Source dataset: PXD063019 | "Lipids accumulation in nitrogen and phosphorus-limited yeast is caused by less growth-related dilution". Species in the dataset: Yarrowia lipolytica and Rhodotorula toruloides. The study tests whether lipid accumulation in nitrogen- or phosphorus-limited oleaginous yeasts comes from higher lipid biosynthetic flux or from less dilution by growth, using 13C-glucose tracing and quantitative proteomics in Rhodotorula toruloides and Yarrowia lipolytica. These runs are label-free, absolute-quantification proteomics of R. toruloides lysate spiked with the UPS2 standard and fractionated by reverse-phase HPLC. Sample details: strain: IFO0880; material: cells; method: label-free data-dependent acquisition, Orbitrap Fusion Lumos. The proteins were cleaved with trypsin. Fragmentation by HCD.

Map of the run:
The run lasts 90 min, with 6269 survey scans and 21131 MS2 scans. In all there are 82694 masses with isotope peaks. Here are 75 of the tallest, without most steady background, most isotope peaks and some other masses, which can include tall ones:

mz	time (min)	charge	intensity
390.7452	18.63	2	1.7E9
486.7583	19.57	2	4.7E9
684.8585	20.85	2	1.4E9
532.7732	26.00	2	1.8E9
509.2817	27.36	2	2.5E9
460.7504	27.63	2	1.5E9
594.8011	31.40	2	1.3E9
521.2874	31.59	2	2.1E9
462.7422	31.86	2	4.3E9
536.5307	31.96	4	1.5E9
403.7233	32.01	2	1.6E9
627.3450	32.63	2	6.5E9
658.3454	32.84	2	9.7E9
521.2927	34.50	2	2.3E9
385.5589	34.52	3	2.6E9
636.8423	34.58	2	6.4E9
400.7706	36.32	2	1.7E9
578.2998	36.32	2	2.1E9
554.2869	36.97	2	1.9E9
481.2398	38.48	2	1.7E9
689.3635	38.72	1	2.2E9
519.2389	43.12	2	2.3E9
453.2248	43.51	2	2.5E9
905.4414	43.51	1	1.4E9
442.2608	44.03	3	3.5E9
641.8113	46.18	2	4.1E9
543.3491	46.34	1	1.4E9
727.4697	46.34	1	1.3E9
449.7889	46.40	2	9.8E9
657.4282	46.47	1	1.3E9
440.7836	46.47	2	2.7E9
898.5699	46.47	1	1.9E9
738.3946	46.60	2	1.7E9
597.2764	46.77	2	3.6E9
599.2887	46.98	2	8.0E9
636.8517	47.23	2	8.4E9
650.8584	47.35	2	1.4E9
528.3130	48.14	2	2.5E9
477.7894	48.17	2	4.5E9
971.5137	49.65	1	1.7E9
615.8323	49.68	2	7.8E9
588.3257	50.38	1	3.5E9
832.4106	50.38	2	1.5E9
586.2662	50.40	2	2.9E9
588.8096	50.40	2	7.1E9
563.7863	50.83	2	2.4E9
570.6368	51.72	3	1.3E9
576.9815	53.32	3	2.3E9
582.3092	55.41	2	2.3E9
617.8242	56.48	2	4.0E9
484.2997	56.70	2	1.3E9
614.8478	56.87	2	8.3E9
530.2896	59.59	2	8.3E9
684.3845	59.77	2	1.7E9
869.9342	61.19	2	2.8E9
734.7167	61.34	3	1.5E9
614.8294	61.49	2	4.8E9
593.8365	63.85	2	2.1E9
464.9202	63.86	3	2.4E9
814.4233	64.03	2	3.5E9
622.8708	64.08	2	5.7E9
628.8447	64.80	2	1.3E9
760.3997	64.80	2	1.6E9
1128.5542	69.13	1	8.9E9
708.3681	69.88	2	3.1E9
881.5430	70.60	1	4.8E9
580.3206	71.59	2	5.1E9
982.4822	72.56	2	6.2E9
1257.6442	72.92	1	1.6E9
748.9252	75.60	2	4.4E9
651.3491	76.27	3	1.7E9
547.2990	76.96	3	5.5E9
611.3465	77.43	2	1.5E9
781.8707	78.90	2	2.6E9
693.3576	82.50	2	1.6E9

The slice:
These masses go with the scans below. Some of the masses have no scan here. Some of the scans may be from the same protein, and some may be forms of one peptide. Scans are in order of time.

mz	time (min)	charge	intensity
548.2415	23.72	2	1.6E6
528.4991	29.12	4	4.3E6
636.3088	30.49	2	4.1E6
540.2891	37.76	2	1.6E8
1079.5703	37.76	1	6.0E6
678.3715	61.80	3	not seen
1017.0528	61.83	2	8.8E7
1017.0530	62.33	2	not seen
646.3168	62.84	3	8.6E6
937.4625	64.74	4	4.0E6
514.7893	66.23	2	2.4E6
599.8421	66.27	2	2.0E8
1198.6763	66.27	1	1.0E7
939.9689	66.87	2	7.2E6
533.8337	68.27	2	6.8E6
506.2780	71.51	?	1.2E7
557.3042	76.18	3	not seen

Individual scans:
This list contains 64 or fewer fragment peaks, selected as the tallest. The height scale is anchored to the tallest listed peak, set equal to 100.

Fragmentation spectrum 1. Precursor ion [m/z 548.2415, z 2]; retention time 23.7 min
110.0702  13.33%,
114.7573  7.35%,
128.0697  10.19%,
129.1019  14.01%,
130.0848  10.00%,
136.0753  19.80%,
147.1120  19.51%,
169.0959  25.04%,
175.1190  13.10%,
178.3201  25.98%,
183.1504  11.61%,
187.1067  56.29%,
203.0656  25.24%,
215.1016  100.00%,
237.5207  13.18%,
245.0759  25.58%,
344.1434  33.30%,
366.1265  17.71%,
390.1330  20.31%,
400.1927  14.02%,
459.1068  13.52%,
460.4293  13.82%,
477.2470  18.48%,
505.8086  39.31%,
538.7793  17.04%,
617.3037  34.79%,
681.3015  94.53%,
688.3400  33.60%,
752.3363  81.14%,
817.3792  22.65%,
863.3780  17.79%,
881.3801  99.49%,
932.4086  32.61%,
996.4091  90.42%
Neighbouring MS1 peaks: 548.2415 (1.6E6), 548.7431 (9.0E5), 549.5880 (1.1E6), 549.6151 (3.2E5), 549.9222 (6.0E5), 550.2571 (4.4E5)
Possible peptides:
#1 VDEAGM(+15.99)GSWK (99%)
Protein: Polynucleotide 5'-hydroxyl-kinase GRC3 (CLP1, A0A0K3CKY7)
Explained peaks: 129.1019 y1-H2O; 130.0848 y1-NH3; 147.1120 y1; 187.1067 a2; 215.1016 b2; 245.0759 internal DE; 344.1434 b3; 477.2470 y4; 617.3037 y6-CH4SO; 681.3015 y6; 688.3400 y7-CH4SO; 752.3363 y7; 817.3792 y8-CH4SO; 863.3780 y8-H2O; 881.3801 y8; 932.4086 y9-CH4SO; 996.4091 y9

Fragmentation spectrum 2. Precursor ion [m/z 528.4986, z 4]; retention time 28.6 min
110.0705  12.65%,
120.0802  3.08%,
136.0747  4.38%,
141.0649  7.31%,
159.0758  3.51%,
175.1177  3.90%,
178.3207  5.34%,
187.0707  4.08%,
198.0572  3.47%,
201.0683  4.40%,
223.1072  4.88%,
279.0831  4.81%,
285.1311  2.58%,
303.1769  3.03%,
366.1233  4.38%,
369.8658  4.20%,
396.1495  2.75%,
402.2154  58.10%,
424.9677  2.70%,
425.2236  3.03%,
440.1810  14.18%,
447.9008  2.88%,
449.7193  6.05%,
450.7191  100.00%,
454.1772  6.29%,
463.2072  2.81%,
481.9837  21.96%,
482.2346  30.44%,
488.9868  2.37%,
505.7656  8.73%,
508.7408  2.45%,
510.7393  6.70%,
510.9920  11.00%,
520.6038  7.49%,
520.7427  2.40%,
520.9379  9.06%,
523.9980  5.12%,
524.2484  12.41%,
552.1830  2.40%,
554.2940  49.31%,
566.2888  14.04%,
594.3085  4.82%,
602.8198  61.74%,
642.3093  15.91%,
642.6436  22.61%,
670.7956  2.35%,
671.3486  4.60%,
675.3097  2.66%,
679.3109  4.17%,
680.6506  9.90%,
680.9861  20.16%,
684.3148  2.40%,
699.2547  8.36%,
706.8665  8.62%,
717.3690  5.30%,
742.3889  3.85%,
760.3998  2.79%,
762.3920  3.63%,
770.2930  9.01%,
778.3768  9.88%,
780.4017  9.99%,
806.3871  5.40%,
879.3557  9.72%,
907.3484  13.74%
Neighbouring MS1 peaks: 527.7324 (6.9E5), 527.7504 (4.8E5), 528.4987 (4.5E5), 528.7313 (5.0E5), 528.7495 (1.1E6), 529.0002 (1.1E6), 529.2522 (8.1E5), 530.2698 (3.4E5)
Possible peptides:
#1 ADC(+125.05)HFAHPPHRPAPYNR (99%)
Protein: BY PROTMAP: gi|472582990|gb|EMS20652.1| nuclear polyadenylated RNA-binding protein Nab2 [Rhodosporidium toruloides NP11] gi|647396675|emb|CDR39114.1| RHTO0S04e01596g1_1 [Rhodosporidium toruloides] (FGENESH: predicted gene_9.295, A0A0K3CJE7)
Explained peaks: 110.0705 imm(H); 120.0802 imm(F); 136.0747 imm(Y); 159.0758 a2; 175.1177 y1; 187.0707 b2; 366.1233 internal C(+125.05)H; 369.8658 y9+++; 402.2154 y10+++; 424.9677 y14++++; 447.9008 y11+++; 454.1772 b7++; 481.9837 y15++++; 482.2346 y15++++ iso1; 505.7656 y8++; 510.7393 y16++++; 510.9920 y16++++ iso1; 520.6038 y13+++; 520.9379 y13+++ iso1; 523.9980 precursor-H2O++++; 524.2484 precursor-NH3++++; 552.1830 b4; 554.2940 y9++; 566.2888 y14+++; 594.3085 y10-NH3++; 602.8198 y10++; 642.3093 y15+++; 642.6436 y15+++ iso1; 671.3486 y11++; 680.6506 y16+++; 680.9861 y16+++ iso1; 699.2547 b5; 706.8665 y12++; 717.3690 y6; 770.2930 b6; 780.4017 y13++; 879.3557 a7; 907.3484 b7

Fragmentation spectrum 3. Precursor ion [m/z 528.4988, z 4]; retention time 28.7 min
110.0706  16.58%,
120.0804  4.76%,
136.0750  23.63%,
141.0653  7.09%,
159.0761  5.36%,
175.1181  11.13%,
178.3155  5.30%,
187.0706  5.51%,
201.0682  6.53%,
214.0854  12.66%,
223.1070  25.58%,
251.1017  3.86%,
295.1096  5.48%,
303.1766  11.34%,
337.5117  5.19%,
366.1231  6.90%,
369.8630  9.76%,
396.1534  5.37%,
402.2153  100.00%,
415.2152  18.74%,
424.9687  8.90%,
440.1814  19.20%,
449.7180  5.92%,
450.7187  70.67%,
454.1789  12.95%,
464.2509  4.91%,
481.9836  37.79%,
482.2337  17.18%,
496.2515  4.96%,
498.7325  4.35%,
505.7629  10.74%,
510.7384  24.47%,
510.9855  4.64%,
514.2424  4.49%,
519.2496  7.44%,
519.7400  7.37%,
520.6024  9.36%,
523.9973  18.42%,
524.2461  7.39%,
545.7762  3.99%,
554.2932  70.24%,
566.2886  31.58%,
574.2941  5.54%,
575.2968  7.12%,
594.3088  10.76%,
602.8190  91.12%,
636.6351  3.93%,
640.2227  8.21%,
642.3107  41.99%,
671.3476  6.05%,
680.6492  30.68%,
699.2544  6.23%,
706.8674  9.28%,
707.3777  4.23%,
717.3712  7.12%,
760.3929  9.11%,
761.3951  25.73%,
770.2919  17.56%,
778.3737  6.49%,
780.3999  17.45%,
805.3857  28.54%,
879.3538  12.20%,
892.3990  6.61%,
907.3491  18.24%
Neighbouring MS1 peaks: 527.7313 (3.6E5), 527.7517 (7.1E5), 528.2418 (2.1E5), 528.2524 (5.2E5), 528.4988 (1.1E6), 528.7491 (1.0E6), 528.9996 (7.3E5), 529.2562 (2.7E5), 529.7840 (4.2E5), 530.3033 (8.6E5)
The same precursor as scan 2 and at about the same time. Shared peaks include that scan's y13++, y13+++, y14+++, y14++++, y15+++, y15++++, y16+++ and y16++++.
Possible peptides:
#1 ADC(+125.05)HFAHPPHRPAPYNR (99%)
Protein: BY PROTMAP: gi|472582990|gb|EMS20652.1| nuclear polyadenylated RNA-binding protein Nab2 [Rhodosporidium toruloides NP11] gi|647396675|emb|CDR39114.1| RHTO0S04e01596g1_1 [Rhodosporidium toruloides] (FGENESH: predicted gene_9.295, A0A0K3CJE7)
Explained peaks: 110.0706 imm(H); 120.0804 imm(F); 136.0750 imm(Y); 159.0761 a2; 175.1181 y1; 187.0706 b2; 337.5117 y8+++; 366.1231 internal C(+125.05)H; 369.8630 y9+++; 402.2153 y10+++; 424.9687 y14++++; 454.1789 b7++; 481.9836 y15++++; 482.2337 y15++++ iso1; 505.7629 y8++; 510.7384 y16++++; 510.9855 y16++++ iso1; 520.6024 y13+++; 523.9973 precursor-H2O++++; 524.2461 precursor-NH3++++; 545.7762 y9-NH3++; 554.2932 y9++; 566.2886 y14+++; 594.3088 y10-NH3++; 602.8190 y10++; 642.3107 y15+++; 671.3476 y11++; 680.6492 y16+++; 699.2544 b5; 706.8674 y12++; 717.3712 y6; 770.2919 b6; 780.3999 y13++; 879.3538 a7; 907.3491 b7

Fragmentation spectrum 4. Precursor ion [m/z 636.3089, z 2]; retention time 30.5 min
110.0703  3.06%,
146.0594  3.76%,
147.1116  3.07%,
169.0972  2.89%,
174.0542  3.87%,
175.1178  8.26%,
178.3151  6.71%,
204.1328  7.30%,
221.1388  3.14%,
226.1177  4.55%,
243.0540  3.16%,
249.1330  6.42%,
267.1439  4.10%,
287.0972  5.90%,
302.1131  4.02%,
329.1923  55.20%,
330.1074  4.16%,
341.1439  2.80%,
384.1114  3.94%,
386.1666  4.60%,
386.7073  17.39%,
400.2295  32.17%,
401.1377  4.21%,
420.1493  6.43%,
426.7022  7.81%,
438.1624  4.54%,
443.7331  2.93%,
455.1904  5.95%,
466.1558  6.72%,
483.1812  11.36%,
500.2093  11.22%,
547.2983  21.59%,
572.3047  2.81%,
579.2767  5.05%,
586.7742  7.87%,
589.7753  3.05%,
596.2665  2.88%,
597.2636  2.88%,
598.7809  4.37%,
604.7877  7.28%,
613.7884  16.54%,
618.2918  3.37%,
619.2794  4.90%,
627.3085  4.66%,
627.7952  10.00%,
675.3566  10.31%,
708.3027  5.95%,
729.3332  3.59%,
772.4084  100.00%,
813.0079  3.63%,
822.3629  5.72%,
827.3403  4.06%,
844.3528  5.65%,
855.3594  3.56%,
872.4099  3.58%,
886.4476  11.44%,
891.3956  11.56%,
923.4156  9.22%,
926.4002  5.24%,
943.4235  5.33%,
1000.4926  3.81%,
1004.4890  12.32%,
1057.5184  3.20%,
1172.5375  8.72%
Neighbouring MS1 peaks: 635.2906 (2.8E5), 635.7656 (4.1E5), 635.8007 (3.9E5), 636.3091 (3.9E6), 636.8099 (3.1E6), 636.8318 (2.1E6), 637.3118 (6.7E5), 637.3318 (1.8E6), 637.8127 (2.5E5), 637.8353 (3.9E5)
Possible peptides:
#1 VN(+0.98)GNNPQFAPGR (99%)
Protein: BY PROTMAP: gi|472582990|gb|EMS20652.1| nuclear polyadenylated RNA-binding protein Nab2 [Rhodosporidium toruloides NP11] gi|647396675|emb|CDR39114.1| RHTO0S04e01596g1_1 [Rhodosporidium toruloides] (FGENESH: predicted gene_9.295, A0A0K3CJE7)
Explained peaks: 169.0972 internal AP; 175.1178 y1; 226.1177 internal PQ; 287.0972 internal N(+0.98)GN; 329.1923 y3; 386.1666 b4; 386.7073 y7++; 400.2295 y4; 401.1377 internal N(+0.98)GNN; 443.7331 y8++; 483.1812 b5-NH3; 500.2093 b5; 547.2983 y5; 586.7742 y11++; 597.2636 b6; 627.3085 precursor-H2O++; 627.7952 precursor-NH3++; 675.3566 y6; 772.4084 y7; 855.3594 b8-NH3; 886.4476 y8; 926.4002 b9-NH3; 943.4235 b9; 1000.4926 y9; 1057.5184 y10; 1172.5375 y11

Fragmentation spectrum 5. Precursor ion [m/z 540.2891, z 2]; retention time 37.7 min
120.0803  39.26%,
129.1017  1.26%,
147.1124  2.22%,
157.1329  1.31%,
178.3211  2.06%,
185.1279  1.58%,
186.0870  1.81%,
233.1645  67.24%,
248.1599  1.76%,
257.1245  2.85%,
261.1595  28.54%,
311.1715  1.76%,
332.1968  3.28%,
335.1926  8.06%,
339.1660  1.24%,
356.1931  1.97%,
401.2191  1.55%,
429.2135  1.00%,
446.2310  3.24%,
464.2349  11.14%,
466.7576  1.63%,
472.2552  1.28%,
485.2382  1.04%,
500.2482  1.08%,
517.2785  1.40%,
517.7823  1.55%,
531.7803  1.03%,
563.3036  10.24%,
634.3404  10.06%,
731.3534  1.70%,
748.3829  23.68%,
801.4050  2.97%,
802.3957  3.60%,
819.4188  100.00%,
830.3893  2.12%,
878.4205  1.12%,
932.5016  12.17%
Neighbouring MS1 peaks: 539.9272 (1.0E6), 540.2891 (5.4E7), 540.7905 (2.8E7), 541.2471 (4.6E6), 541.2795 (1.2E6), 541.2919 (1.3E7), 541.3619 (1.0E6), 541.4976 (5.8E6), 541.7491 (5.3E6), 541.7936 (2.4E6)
Possible peptides:
#1 FLANAVESTK (99%)
Protein: RHTO0S03e03642g1_1 (RHTO0S_03e03642g, A0A061ARX0)
Explained peaks: 120.0803 imm(F); 129.1017 y1-H2O; 147.1124 y1; 157.1329 internal LA-CO; 185.1279 internal LA; 186.0870 internal AN; 233.1645 a2; 248.1599 y2; 257.1245 internal ANA; 261.1595 b2; 332.1968 b3; 335.1926 y3; 356.1931 internal ANAV; 429.2135 b4-NH3; 464.2349 y4; 466.7576 y9++; 500.2482 b5-NH3; 517.2785 b5; 531.7803 precursor-NH3++; 563.3036 y5; 634.3404 y6; 731.3534 y7-NH3; 748.3829 y7; 801.4050 y8-H2O; 802.3957 y8-NH3; 819.4188 y8; 932.5016 y9

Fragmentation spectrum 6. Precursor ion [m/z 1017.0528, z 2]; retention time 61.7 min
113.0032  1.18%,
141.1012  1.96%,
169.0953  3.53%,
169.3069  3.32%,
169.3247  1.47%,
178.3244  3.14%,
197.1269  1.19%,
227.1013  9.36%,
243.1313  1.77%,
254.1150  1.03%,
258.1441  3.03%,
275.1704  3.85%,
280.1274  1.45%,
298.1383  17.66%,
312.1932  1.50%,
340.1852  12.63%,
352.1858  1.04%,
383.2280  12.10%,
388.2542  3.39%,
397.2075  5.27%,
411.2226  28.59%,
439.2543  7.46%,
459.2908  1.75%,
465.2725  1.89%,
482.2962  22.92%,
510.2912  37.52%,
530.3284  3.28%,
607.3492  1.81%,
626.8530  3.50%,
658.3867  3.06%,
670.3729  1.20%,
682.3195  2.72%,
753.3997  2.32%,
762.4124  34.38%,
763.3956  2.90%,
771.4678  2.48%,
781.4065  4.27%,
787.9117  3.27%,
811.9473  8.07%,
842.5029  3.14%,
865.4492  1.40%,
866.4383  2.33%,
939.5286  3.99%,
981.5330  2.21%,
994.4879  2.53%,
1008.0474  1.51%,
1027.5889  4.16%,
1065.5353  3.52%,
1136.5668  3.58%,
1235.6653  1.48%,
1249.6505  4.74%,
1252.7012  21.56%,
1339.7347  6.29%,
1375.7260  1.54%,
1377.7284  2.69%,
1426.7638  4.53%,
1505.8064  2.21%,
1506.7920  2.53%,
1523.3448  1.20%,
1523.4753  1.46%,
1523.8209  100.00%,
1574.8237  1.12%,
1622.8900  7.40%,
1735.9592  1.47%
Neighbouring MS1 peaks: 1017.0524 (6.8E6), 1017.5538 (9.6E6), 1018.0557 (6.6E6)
Possible peptides:
#1 APEIVPSSPQGQALQAAIQK (99%)
Protein: BY PROTMAP: gi|472582990|gb|EMS20652.1| nuclear polyadenylated RNA-binding protein Nab2 [Rhodosporidium toruloides NP11] gi|647396675|emb|CDR39114.1| RHTO0S04e01596g1_1 [Rhodosporidium toruloides] (FGENESH: predicted gene_9.295, A0A0K3CJE7)
Explained peaks: 141.1012 a2; 169.0953 b2; 197.1269 internal VP; 227.1013 internal PE; 243.1313 internal EI; 258.1441 y2-NH3; 275.1704 y2; 280.1274 b3-H2O; 298.1383 b3; 340.1852 internal PEI; 383.2280 a4; 388.2542 y3; 411.2226 b4; 439.2543 internal PEIV; 459.2908 y4; 482.2962 a5; 510.2912 b5; 530.3284 y5; 607.3492 b6; 626.8530 y12++; 658.3867 y6; 670.3729 y13++; 753.3997 y15-H2O++; 762.4124 y15++; 763.3956 b8-H2O; 771.4678 y7; 781.4065 b8; 811.9473 y16++; 842.5029 y8; 981.5330 y19++; 1008.0474 precursor-H2O++; 1027.5889 y10; 1235.6653 y12-NH3; 1252.7012 y12; 1339.7347 y13; 1375.7260 b14; 1426.7638 y14; 1505.8064 y15-H2O; 1506.7920 y15-NH3; 1523.8209 y15; 1574.8237 b16; 1622.8900 y16; 1735.9592 y17

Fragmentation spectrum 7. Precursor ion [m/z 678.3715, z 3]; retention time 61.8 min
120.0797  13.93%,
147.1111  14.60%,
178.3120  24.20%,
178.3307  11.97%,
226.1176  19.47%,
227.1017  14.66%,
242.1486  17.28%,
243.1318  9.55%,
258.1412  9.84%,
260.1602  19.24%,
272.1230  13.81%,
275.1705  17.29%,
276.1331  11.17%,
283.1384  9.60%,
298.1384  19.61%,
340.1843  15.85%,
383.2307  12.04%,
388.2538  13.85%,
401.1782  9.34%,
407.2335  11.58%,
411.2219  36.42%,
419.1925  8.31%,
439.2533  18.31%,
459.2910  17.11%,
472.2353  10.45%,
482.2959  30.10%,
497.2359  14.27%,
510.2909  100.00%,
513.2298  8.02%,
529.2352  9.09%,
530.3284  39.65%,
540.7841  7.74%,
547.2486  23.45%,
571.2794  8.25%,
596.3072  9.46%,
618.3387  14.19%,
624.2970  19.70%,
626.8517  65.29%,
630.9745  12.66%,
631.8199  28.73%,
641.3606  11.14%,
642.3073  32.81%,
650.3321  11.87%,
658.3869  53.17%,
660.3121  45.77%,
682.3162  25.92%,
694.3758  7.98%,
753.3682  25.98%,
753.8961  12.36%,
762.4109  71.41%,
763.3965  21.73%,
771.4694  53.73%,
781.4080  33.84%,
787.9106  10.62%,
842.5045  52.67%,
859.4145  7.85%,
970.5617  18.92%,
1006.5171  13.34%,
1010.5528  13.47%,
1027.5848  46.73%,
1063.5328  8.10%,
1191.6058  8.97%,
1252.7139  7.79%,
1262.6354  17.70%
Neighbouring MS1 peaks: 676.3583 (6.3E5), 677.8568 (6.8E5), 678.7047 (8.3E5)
Same neutral mass as scan 6, at another charge and at about the same time. Recurring here: that scan's y4, y5, y6, y7, y8, y10, y12++ and y15++.
Possible peptides:
#1 APEIVPSSPQGQALQAAIQK (98%)
Protein: BY PROTMAP: gi|472582990|gb|EMS20652.1| nuclear polyadenylated RNA-binding protein Nab2 [Rhodosporidium toruloides NP11] gi|647396675|emb|CDR39114.1| RHTO0S04e01596g1_1 [Rhodosporidium toruloides] (FGENESH: predicted gene_9.295, A0A0K3CJE7)
Explained peaks: 147.1111 y1; 226.1176 internal PQ; 227.1017 internal PE; 242.1486 internal LQ; 243.1318 internal EI; 258.1412 y2-NH3; 272.1230 internal PSS; 275.1705 y2; 283.1384 internal PQG; 298.1384 b3; 340.1843 internal PEI; 383.2307 a4; 388.2538 y3; 411.2219 b4; 439.2533 internal PEIV; 459.2910 y4; 482.2959 a5; 497.2359 internal PSSPQ; 510.2909 b5; 530.3284 y5; 618.3387 y12-NH3++; 626.8517 y12++; 641.3606 y6-NH3; 658.3869 y6; 694.3758 b7; 753.8961 y15-NH3++; 762.4109 y15++; 763.3965 b8-H2O; 771.4694 y7; 781.4080 b8; 842.5045 y8; 970.5617 y9; 1006.5171 b10; 1010.5528 y10-NH3; 1027.5848 y10; 1063.5328 b11; 1191.6058 b12; 1262.6354 b13

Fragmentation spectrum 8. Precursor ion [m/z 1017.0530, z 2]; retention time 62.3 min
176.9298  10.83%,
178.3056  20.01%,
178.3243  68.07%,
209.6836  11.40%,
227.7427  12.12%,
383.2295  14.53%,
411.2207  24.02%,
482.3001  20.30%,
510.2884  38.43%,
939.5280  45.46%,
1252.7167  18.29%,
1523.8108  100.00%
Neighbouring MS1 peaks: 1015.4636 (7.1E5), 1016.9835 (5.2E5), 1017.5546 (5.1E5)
The same precursor as scan 6. Shared peaks include scan 6's b4, b5, y12 and y15.
Possible peptides:
#1 APEIVPSSPQGQALQAAIQK (60%)
Protein: BY PROTMAP: gi|472582990|gb|EMS20652.1| nuclear polyadenylated RNA-binding protein Nab2 [Rhodosporidium toruloides NP11] gi|647396675|emb|CDR39114.1| RHTO0S04e01596g1_1 [Rhodosporidium toruloides] (FGENESH: predicted gene_9.295, A0A0K3CJE7), if the peptide is right
Explained peaks: 383.2295 a4; 411.2207 b4; 482.3001 a5; 510.2884 b5; 1252.7167 y12; 1523.8108 y15

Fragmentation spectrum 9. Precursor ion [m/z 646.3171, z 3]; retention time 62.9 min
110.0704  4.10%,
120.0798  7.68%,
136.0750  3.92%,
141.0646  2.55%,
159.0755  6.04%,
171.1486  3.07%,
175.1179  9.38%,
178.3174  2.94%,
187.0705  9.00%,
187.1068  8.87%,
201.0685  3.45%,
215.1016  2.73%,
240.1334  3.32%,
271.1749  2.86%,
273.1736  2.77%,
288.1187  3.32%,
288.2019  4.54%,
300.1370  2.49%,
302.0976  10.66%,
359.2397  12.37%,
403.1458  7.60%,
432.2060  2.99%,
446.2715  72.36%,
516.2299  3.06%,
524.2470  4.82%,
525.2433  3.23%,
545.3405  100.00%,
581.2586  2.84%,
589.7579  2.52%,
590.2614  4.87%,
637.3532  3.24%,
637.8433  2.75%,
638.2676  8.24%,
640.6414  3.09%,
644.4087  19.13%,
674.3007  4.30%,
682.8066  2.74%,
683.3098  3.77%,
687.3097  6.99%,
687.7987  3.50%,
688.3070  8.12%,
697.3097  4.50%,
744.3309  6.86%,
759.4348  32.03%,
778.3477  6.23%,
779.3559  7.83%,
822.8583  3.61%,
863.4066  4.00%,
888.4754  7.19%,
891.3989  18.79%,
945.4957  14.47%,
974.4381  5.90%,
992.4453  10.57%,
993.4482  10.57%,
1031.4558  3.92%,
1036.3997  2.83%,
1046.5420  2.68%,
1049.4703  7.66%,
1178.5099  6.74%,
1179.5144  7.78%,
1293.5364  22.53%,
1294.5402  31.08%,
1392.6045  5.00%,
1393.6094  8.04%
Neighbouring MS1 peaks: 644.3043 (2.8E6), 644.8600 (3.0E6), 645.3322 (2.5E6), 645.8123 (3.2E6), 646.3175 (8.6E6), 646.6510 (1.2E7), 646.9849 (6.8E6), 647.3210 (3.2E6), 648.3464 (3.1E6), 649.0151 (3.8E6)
Possible peptides:
#1 GSIEHYGFTGEDVVSAIR (99%)
Protein: BY PROTMAP: gi|472587266|gb|EMS24765.1| Rho guanyl-nucleotide exchange factor [Rhodosporidium toruloides NP11] gi|647401193|emb|CDR47273.1| RHTO0S14e01354g1_1 [Rhodosporidium toruloides] (FGENESH: predicted gene_2.555, A0A0K3CAF9)
Explained peaks: 110.0704 imm(H); 120.0798 imm(F); 136.0750 imm(Y); 141.0646 internal TG-H2O; 159.0755 internal TG; 175.1179 y1; 187.0705 internal GE; 187.1068 internal VS; 215.1016 internal DV; 240.1334 b3-H2O; 271.1749 y2-NH3; 273.1736 y5++; 288.1187 internal TGE; 288.2019 y2; 302.0976 internal GED; 359.2397 y3; 403.1458 internal TGED; 446.2715 y4; 516.2299 b10-H2O++; 524.2470 b5; 545.3405 y5; 589.7579 b11++; 638.2676 b12-H2O++; 640.6414 precursor-NH3+++; 644.4087 y6; 687.3097 b6; 687.7987 b13-H2O++; 744.3309 b7; 759.4348 y7; 863.4066 a8; 888.4754 y8; 891.3989 b8; 945.4957 y9; 974.4381 b9-H2O; 992.4453 b9; 993.4482 b9 iso1; 1031.4558 b10-H2O; 1046.5420 y10; 1049.4703 b10; 1178.5099 b11; 1179.5144 b11 iso1; 1293.5364 b12; 1294.5402 b12 iso1; 1392.6045 b13; 1393.6094 b13 iso1

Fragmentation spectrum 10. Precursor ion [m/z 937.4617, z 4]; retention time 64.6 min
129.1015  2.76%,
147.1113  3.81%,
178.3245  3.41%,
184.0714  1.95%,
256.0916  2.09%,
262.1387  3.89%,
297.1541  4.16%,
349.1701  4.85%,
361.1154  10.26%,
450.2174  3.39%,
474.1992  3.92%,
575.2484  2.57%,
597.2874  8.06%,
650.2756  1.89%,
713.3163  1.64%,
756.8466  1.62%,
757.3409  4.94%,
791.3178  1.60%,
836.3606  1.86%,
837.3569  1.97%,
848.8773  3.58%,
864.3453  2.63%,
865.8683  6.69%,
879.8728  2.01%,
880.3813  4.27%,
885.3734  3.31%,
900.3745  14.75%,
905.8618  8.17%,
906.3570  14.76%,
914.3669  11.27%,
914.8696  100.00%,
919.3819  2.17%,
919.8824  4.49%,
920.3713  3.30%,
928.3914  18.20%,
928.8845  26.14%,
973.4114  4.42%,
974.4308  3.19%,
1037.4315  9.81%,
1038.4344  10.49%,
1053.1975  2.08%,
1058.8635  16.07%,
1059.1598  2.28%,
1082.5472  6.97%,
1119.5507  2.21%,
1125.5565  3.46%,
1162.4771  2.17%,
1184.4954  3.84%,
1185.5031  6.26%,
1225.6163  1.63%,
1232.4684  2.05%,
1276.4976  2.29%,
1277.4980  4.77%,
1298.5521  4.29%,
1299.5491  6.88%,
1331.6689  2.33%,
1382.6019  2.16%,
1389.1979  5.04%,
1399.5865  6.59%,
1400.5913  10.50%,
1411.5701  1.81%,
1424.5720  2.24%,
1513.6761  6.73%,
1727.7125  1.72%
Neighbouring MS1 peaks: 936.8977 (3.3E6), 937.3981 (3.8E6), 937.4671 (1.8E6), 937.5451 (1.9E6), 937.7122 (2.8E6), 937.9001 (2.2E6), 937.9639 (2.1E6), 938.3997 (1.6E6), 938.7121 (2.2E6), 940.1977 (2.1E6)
Possible peptides: unidentified

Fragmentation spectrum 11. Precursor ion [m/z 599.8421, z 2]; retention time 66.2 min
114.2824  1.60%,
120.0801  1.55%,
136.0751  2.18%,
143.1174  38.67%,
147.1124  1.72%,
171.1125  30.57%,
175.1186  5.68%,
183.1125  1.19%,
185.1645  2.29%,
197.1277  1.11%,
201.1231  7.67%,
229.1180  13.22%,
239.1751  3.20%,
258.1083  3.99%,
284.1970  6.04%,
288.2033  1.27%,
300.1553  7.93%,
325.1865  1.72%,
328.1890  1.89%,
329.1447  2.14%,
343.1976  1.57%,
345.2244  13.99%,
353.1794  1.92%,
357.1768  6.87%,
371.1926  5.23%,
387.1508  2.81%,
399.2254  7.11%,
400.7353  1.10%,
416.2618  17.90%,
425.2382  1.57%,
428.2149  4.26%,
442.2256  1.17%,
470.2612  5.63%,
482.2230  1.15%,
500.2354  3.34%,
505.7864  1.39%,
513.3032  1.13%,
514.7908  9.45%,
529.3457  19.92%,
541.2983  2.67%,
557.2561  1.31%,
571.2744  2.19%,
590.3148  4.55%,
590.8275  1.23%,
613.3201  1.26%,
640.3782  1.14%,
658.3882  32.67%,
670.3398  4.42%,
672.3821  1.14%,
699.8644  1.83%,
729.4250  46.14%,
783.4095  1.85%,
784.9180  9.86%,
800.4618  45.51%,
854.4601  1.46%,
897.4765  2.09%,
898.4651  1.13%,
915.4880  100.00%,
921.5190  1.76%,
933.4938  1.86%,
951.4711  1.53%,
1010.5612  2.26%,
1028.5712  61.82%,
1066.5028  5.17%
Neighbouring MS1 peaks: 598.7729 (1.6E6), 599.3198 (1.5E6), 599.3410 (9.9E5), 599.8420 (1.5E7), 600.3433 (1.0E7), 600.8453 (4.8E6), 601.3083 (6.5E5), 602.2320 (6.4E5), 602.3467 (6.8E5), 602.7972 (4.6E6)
Possible peptides:
#1 AVIDAAEIAGLR (99%)
Protein: BY PROTMAP: gi|472582732|gb|EMS20403.1| protein of heat shock protein Hsp70 family [Rhodosporidium toruloides NP11] gi|647401986|emb|CDR48293.1| RHTO0S17e00562g1_1 [Rhodosporidium toruloides] (FGENESH: predicted gene_13.127, A0A0K3CT81)
Explained peaks: 143.1174 a2; 171.1125 b2; 175.1186 y1; 201.1231 internal ID-CO; 229.1180 internal ID; 258.1083 internal DAA; 284.1970 b3; 288.2033 y2; 300.1553 internal IDA; 328.1890 internal VID; 345.2244 y3; 371.1926 internal IDAA; 387.1508 internal DAAE; 399.2254 b4; 400.7353 y8++; 416.2618 y4; 470.2612 b5; 505.7864 y10-H2O++; 513.3032 a6; 514.7908 y10++; 529.3457 y5; 541.2983 b6; 640.3782 y6-H2O; 658.3882 y6; 670.3398 b7; 729.4250 y7; 800.4618 y8; 854.4601 b9; 897.4765 y9-H2O; 898.4651 y9-NH3; 915.4880 y9; 1010.5612 y10-H2O; 1028.5712 y10

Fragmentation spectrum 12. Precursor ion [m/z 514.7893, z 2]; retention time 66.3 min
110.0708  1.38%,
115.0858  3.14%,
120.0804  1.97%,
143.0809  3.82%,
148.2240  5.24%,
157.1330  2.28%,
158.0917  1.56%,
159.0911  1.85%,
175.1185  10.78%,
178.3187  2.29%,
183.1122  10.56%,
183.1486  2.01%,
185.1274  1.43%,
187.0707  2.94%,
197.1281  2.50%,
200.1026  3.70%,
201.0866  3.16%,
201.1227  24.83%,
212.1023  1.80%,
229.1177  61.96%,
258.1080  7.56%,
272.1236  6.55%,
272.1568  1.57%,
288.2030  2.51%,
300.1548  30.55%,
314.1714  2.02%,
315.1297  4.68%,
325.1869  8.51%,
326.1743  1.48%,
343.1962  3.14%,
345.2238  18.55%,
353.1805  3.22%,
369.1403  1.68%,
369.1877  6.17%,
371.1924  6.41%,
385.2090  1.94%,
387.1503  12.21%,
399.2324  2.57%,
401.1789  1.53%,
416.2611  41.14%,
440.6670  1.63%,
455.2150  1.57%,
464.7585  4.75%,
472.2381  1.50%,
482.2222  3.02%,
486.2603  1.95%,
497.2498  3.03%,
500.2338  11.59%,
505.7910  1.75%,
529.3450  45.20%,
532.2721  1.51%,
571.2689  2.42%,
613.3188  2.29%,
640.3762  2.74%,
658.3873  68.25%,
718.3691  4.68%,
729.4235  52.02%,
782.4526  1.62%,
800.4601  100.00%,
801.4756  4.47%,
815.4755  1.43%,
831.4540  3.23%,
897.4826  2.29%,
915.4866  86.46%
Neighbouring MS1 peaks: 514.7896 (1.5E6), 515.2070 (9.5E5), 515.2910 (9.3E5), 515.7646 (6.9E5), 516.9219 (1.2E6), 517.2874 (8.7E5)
Compared with scan 11, this peptide measures about 170.11 Da lighter. Shared peaks include scan 11's y2, y3, y4, y5, y6, y7, y8 and y9. Shifted by that mass: scan 11's b4 to 229.1177 (b2 here), b5 to 300.1548 (b3 here), b6 to 371.1924 (b4 here), b7 to 500.2338 (b5 here).
Possible peptides:
#1 IDAAEIAGLR (99%)
Protein: BY PROTMAP: gi|472582732|gb|EMS20403.1| protein of heat shock protein Hsp70 family [Rhodosporidium toruloides NP11] gi|647401986|emb|CDR48293.1| RHTO0S17e00562g1_1 [Rhodosporidium toruloides] (FGENESH: predicted gene_13.127, A0A0K3CT81)
Explained peaks: 115.0858 internal AA-CO; 143.0809 internal AA; 157.1330 internal IA-CO; 158.0917 y1-NH3; 175.1185 y1; 185.1274 internal IA; 187.0707 internal DA; 201.0866 internal AE; 201.1227 a2; 229.1177 b2; 258.1080 internal DAA; 272.1236 internal AAE; 272.1568 a3; 288.2030 y2; 300.1548 b3; 314.1714 internal AEI; 343.1962 a4; 345.2238 y3; 353.1805 b4-H2O; 371.1924 b4; 385.2090 internal AAEI; 387.1503 internal DAAE; 399.2324 y4-NH3; 416.2611 y4; 472.2381 a5; 482.2222 b5-H2O; 500.2338 b5; 529.3450 y5; 613.3188 b6; 640.3762 y6-H2O; 658.3873 y6; 729.4235 y7; 782.4526 y8-H2O; 800.4601 y8; 897.4826 y9-H2O; 915.4866 y9

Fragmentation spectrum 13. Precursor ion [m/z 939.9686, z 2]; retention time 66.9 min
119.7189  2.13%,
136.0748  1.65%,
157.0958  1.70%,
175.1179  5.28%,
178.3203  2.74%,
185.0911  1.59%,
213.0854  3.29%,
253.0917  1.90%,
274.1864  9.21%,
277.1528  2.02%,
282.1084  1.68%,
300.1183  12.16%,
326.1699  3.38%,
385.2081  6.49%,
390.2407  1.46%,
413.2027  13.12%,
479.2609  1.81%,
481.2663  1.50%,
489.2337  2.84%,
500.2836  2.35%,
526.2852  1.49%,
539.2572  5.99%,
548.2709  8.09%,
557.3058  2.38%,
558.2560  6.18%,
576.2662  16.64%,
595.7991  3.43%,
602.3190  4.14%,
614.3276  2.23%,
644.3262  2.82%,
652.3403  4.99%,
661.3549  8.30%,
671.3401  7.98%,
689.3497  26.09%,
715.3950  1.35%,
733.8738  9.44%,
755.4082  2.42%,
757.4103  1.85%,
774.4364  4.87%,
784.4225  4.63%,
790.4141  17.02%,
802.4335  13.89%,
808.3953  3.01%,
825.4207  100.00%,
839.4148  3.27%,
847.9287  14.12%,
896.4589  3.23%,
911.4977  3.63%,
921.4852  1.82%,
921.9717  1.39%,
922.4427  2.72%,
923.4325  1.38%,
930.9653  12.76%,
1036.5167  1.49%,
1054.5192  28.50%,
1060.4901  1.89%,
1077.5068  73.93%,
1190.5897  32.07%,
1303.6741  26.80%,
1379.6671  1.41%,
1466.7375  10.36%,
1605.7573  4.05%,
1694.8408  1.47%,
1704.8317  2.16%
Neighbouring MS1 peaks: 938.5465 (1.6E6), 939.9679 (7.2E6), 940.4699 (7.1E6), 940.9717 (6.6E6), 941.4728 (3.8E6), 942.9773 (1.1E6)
Possible peptides: not identified

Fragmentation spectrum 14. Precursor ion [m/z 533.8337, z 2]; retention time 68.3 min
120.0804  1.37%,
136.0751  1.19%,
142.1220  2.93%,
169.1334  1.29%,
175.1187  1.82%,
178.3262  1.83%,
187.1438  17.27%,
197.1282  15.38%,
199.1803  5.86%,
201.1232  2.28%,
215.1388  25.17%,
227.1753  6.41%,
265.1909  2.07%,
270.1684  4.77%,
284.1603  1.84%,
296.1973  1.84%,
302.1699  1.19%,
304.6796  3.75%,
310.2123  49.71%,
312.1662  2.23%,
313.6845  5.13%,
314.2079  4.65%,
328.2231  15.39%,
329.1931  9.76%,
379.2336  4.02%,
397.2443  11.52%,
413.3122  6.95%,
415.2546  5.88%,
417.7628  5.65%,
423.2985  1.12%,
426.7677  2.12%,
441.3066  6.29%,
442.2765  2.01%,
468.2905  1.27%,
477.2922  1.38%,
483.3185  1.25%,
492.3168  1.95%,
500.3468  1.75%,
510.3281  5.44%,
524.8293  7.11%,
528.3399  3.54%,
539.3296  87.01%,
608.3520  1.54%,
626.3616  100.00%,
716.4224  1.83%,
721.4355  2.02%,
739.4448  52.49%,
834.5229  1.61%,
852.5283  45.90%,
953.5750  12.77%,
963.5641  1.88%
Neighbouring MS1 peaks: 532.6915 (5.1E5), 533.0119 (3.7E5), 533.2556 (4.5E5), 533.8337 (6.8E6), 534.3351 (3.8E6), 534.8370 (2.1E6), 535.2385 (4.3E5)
Possible peptides:
#1 ITLLSPLPGR (99%)
Protein: Polynucleotide 5'-hydroxyl-kinase GRC3 (CLP1, A0A0K3CKY7)
Explained peaks: 175.1187 y1; 187.1438 a2; 197.1282 b2-H2O; 199.1803 internal LL-CO; 201.1232 internal LS; 215.1388 b2; 227.1753 internal LL; 270.1684 y5++; 296.1973 internal LLS-H2O; 304.6796 y6-H2O++; 310.2123 b3-H2O; 312.1662 y3-NH3; 313.6845 y6++; 314.2079 internal LLS; 328.2231 b3; 329.1931 y3; 413.3122 a4; 415.2546 internal TLLS; 417.7628 y8-H2O++; 423.2985 b4-H2O; 426.7677 y8++; 441.3066 b4; 442.2765 y4; 468.2905 y9-H2O++; 477.2922 y9++; 500.3468 a5; 510.3281 b5-H2O; 524.8293 precursor-H2O++; 528.3399 b5; 539.3296 y5; 608.3520 y6-H2O; 626.3616 y6; 721.4355 y7-H2O; 739.4448 y7; 834.5229 y8-H2O; 852.5283 y8; 953.5750 y9

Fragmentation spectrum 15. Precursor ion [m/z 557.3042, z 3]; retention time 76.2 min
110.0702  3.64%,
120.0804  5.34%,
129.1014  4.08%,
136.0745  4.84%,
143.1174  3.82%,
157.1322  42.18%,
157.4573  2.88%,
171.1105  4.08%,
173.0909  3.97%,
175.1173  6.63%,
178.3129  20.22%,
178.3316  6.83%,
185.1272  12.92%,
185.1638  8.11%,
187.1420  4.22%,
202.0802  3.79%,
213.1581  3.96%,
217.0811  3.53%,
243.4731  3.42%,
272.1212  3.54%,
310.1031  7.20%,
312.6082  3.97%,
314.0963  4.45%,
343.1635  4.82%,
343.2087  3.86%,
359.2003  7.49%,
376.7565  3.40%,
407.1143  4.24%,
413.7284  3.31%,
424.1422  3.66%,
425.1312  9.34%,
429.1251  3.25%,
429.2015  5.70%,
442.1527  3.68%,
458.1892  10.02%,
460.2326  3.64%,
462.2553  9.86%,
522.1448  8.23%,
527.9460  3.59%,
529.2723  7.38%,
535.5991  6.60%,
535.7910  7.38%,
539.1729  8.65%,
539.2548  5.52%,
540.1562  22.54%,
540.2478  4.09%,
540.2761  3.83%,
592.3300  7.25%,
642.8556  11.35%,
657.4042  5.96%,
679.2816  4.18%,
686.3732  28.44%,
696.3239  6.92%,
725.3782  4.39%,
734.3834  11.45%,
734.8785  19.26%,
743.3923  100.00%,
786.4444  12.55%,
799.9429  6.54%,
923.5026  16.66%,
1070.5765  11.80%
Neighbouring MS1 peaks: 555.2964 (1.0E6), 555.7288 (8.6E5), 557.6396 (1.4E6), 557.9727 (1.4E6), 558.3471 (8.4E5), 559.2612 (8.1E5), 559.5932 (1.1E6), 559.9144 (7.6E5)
Possible peptides:
#1 ALNSTLFHELNAALR (99%)
Protein: Probable enoyl-CoA hydratase, mitochondrial (FGENESH: predicted gene_6.291, A0A0K3CEY6)
Explained peaks: 110.0702 imm(H); 120.0804 imm(F); 157.1322 a2; 175.1173 y1; 185.1272 b2; 202.0802 internal NS; 462.2553 y8++; 535.7910 y9++; 592.3300 y10++; 642.8556 y11++; 657.4042 y6; 686.3732 y12++; 734.3834 y13-H2O++; 734.8785 y13-NH3++; 743.3923 y13++; 786.4444 y7; 799.9429 y14++; 923.5026 y8; 1070.5765 y9

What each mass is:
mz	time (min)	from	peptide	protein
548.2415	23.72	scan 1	VDEAGM(+15.99)GSWK	CLP1
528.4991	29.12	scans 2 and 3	ADC(+125.05)HFAHPPHRPAPYNR	BY PROTMAP: gi|472582990|gb|EMS20652.1| nuclear polyadenylated RNA-binding protein Nab2 [Rhodosporidium toruloides NP11] gi|647396675|emb|CDR39114.1| RHTO0S04e01596g1_1 [Rhodosporidium toruloides] (A0A0K3CJE7)
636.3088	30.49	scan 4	VN(+0.98)GNNPQFAPGR	BY PROTMAP: gi|472582990|gb|EMS20652.1| nuclear polyadenylated RNA-binding protein Nab2 [Rhodosporidium toruloides NP11] gi|647396675|emb|CDR39114.1| RHTO0S04e01596g1_1 [Rhodosporidium toruloides] (A0A0K3CJE7)
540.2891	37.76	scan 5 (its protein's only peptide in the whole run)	FLANAVESTK	RHTO0S03e03642g1_1 (A0A061ARX0) (rests on one peptide)
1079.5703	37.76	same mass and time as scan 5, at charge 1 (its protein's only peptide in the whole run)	FLANAVESTK	RHTO0S03e03642g1_1 (A0A061ARX0) (rests on one peptide)
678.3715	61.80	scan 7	APEIVPSSPQGQALQAAIQK	BY PROTMAP: gi|472582990|gb|EMS20652.1| nuclear polyadenylated RNA-binding protein Nab2 [Rhodosporidium toruloides NP11] gi|647396675|emb|CDR39114.1| RHTO0S04e01596g1_1 [Rhodosporidium toruloides] (A0A0K3CJE7)
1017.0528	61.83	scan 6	APEIVPSSPQGQALQAAIQK	BY PROTMAP: gi|472582990|gb|EMS20652.1| nuclear polyadenylated RNA-binding protein Nab2 [Rhodosporidium toruloides NP11] gi|647396675|emb|CDR39114.1| RHTO0S04e01596g1_1 [Rhodosporidium toruloides] (A0A0K3CJE7)
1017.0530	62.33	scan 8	APEIVPSSPQGQALQAAIQK (uncertain)	BY PROTMAP: gi|472582990|gb|EMS20652.1| nuclear polyadenylated RNA-binding protein Nab2 [Rhodosporidium toruloides NP11] gi|647396675|emb|CDR39114.1| RHTO0S04e01596g1_1 [Rhodosporidium toruloides] (A0A0K3CJE7), if the peptide is right
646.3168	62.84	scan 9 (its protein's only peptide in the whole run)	GSIEHYGFTGEDVVSAIR	BY PROTMAP: gi|472587266|gb|EMS24765.1| Rho guanyl-nucleotide exchange factor [Rhodosporidium toruloides NP11] gi|647401193|emb|CDR47273.1| RHTO0S14e01354g1_1 [Rhodosporidium toruloides] (A0A0K3CAF9) (rests on one peptide)
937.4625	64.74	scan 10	unknown	-
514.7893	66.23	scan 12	IDAAEIAGLR	BY PROTMAP: gi|472582732|gb|EMS20403.1| protein of heat shock protein Hsp70 family [Rhodosporidium toruloides NP11] gi|647401986|emb|CDR48293.1| RHTO0S17e00562g1_1 [Rhodosporidium toruloides] (A0A0K3CT81)
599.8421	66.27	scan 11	AVIDAAEIAGLR	BY PROTMAP: gi|472582732|gb|EMS20403.1| protein of heat shock protein Hsp70 family [Rhodosporidium toruloides NP11] gi|647401986|emb|CDR48293.1| RHTO0S17e00562g1_1 [Rhodosporidium toruloides] (A0A0K3CT81)
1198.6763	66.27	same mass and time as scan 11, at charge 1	AVIDAAEIAGLR	BY PROTMAP: gi|472582732|gb|EMS20403.1| protein of heat shock protein Hsp70 family [Rhodosporidium toruloides NP11] gi|647401986|emb|CDR48293.1| RHTO0S17e00562g1_1 [Rhodosporidium toruloides] (A0A0K3CT81)
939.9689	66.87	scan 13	unknown	-
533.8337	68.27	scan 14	ITLLSPLPGR	CLP1
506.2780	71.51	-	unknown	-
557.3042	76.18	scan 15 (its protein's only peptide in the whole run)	ALNSTLFHELNAALR	Probable enoyl-CoA hydratase, mitochondrial (A0A0K3CEY6) (rests on one peptide)

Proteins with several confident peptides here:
- Scans 1 and 14: 2 peptides of Polynucleotide 5'-hydroxyl-kinase GRC3 (CLP1, A0A0K3CKY7). These scans cover residues 366-375 and 571-580 of its 597 residues.
- Scans 2, 3, 4, 6 and 7: 3 peptides of BY PROTMAP: gi|472582990|gb|EMS20652.1| nuclear polyadenylated RNA-binding protein Nab2 [Rhodosporidium toruloides NP11] gi|647396675|emb|CDR39114.1| RHTO0S04e01596g1_1 [Rhodosporidium toruloides] (FGENESH: predicted gene_9.295, A0A0K3CJE7). These scans cover residues 2-21, 172-183 and 452-468 of its 569 residues. Scan 8 may belong here too.
- Scans 11 and 12: 2 peptides of BY PROTMAP: gi|472582732|gb|EMS20403.1| protein of heat shock protein Hsp70 family [Rhodosporidium toruloides NP11] gi|647401986|emb|CDR48293.1| RHTO0S17e00562g1_1 [Rhodosporidium toruloides] (FGENESH: predicted gene_13.127, A0A0K3CT81). These scans cover residues 186-197 of its 891 residues.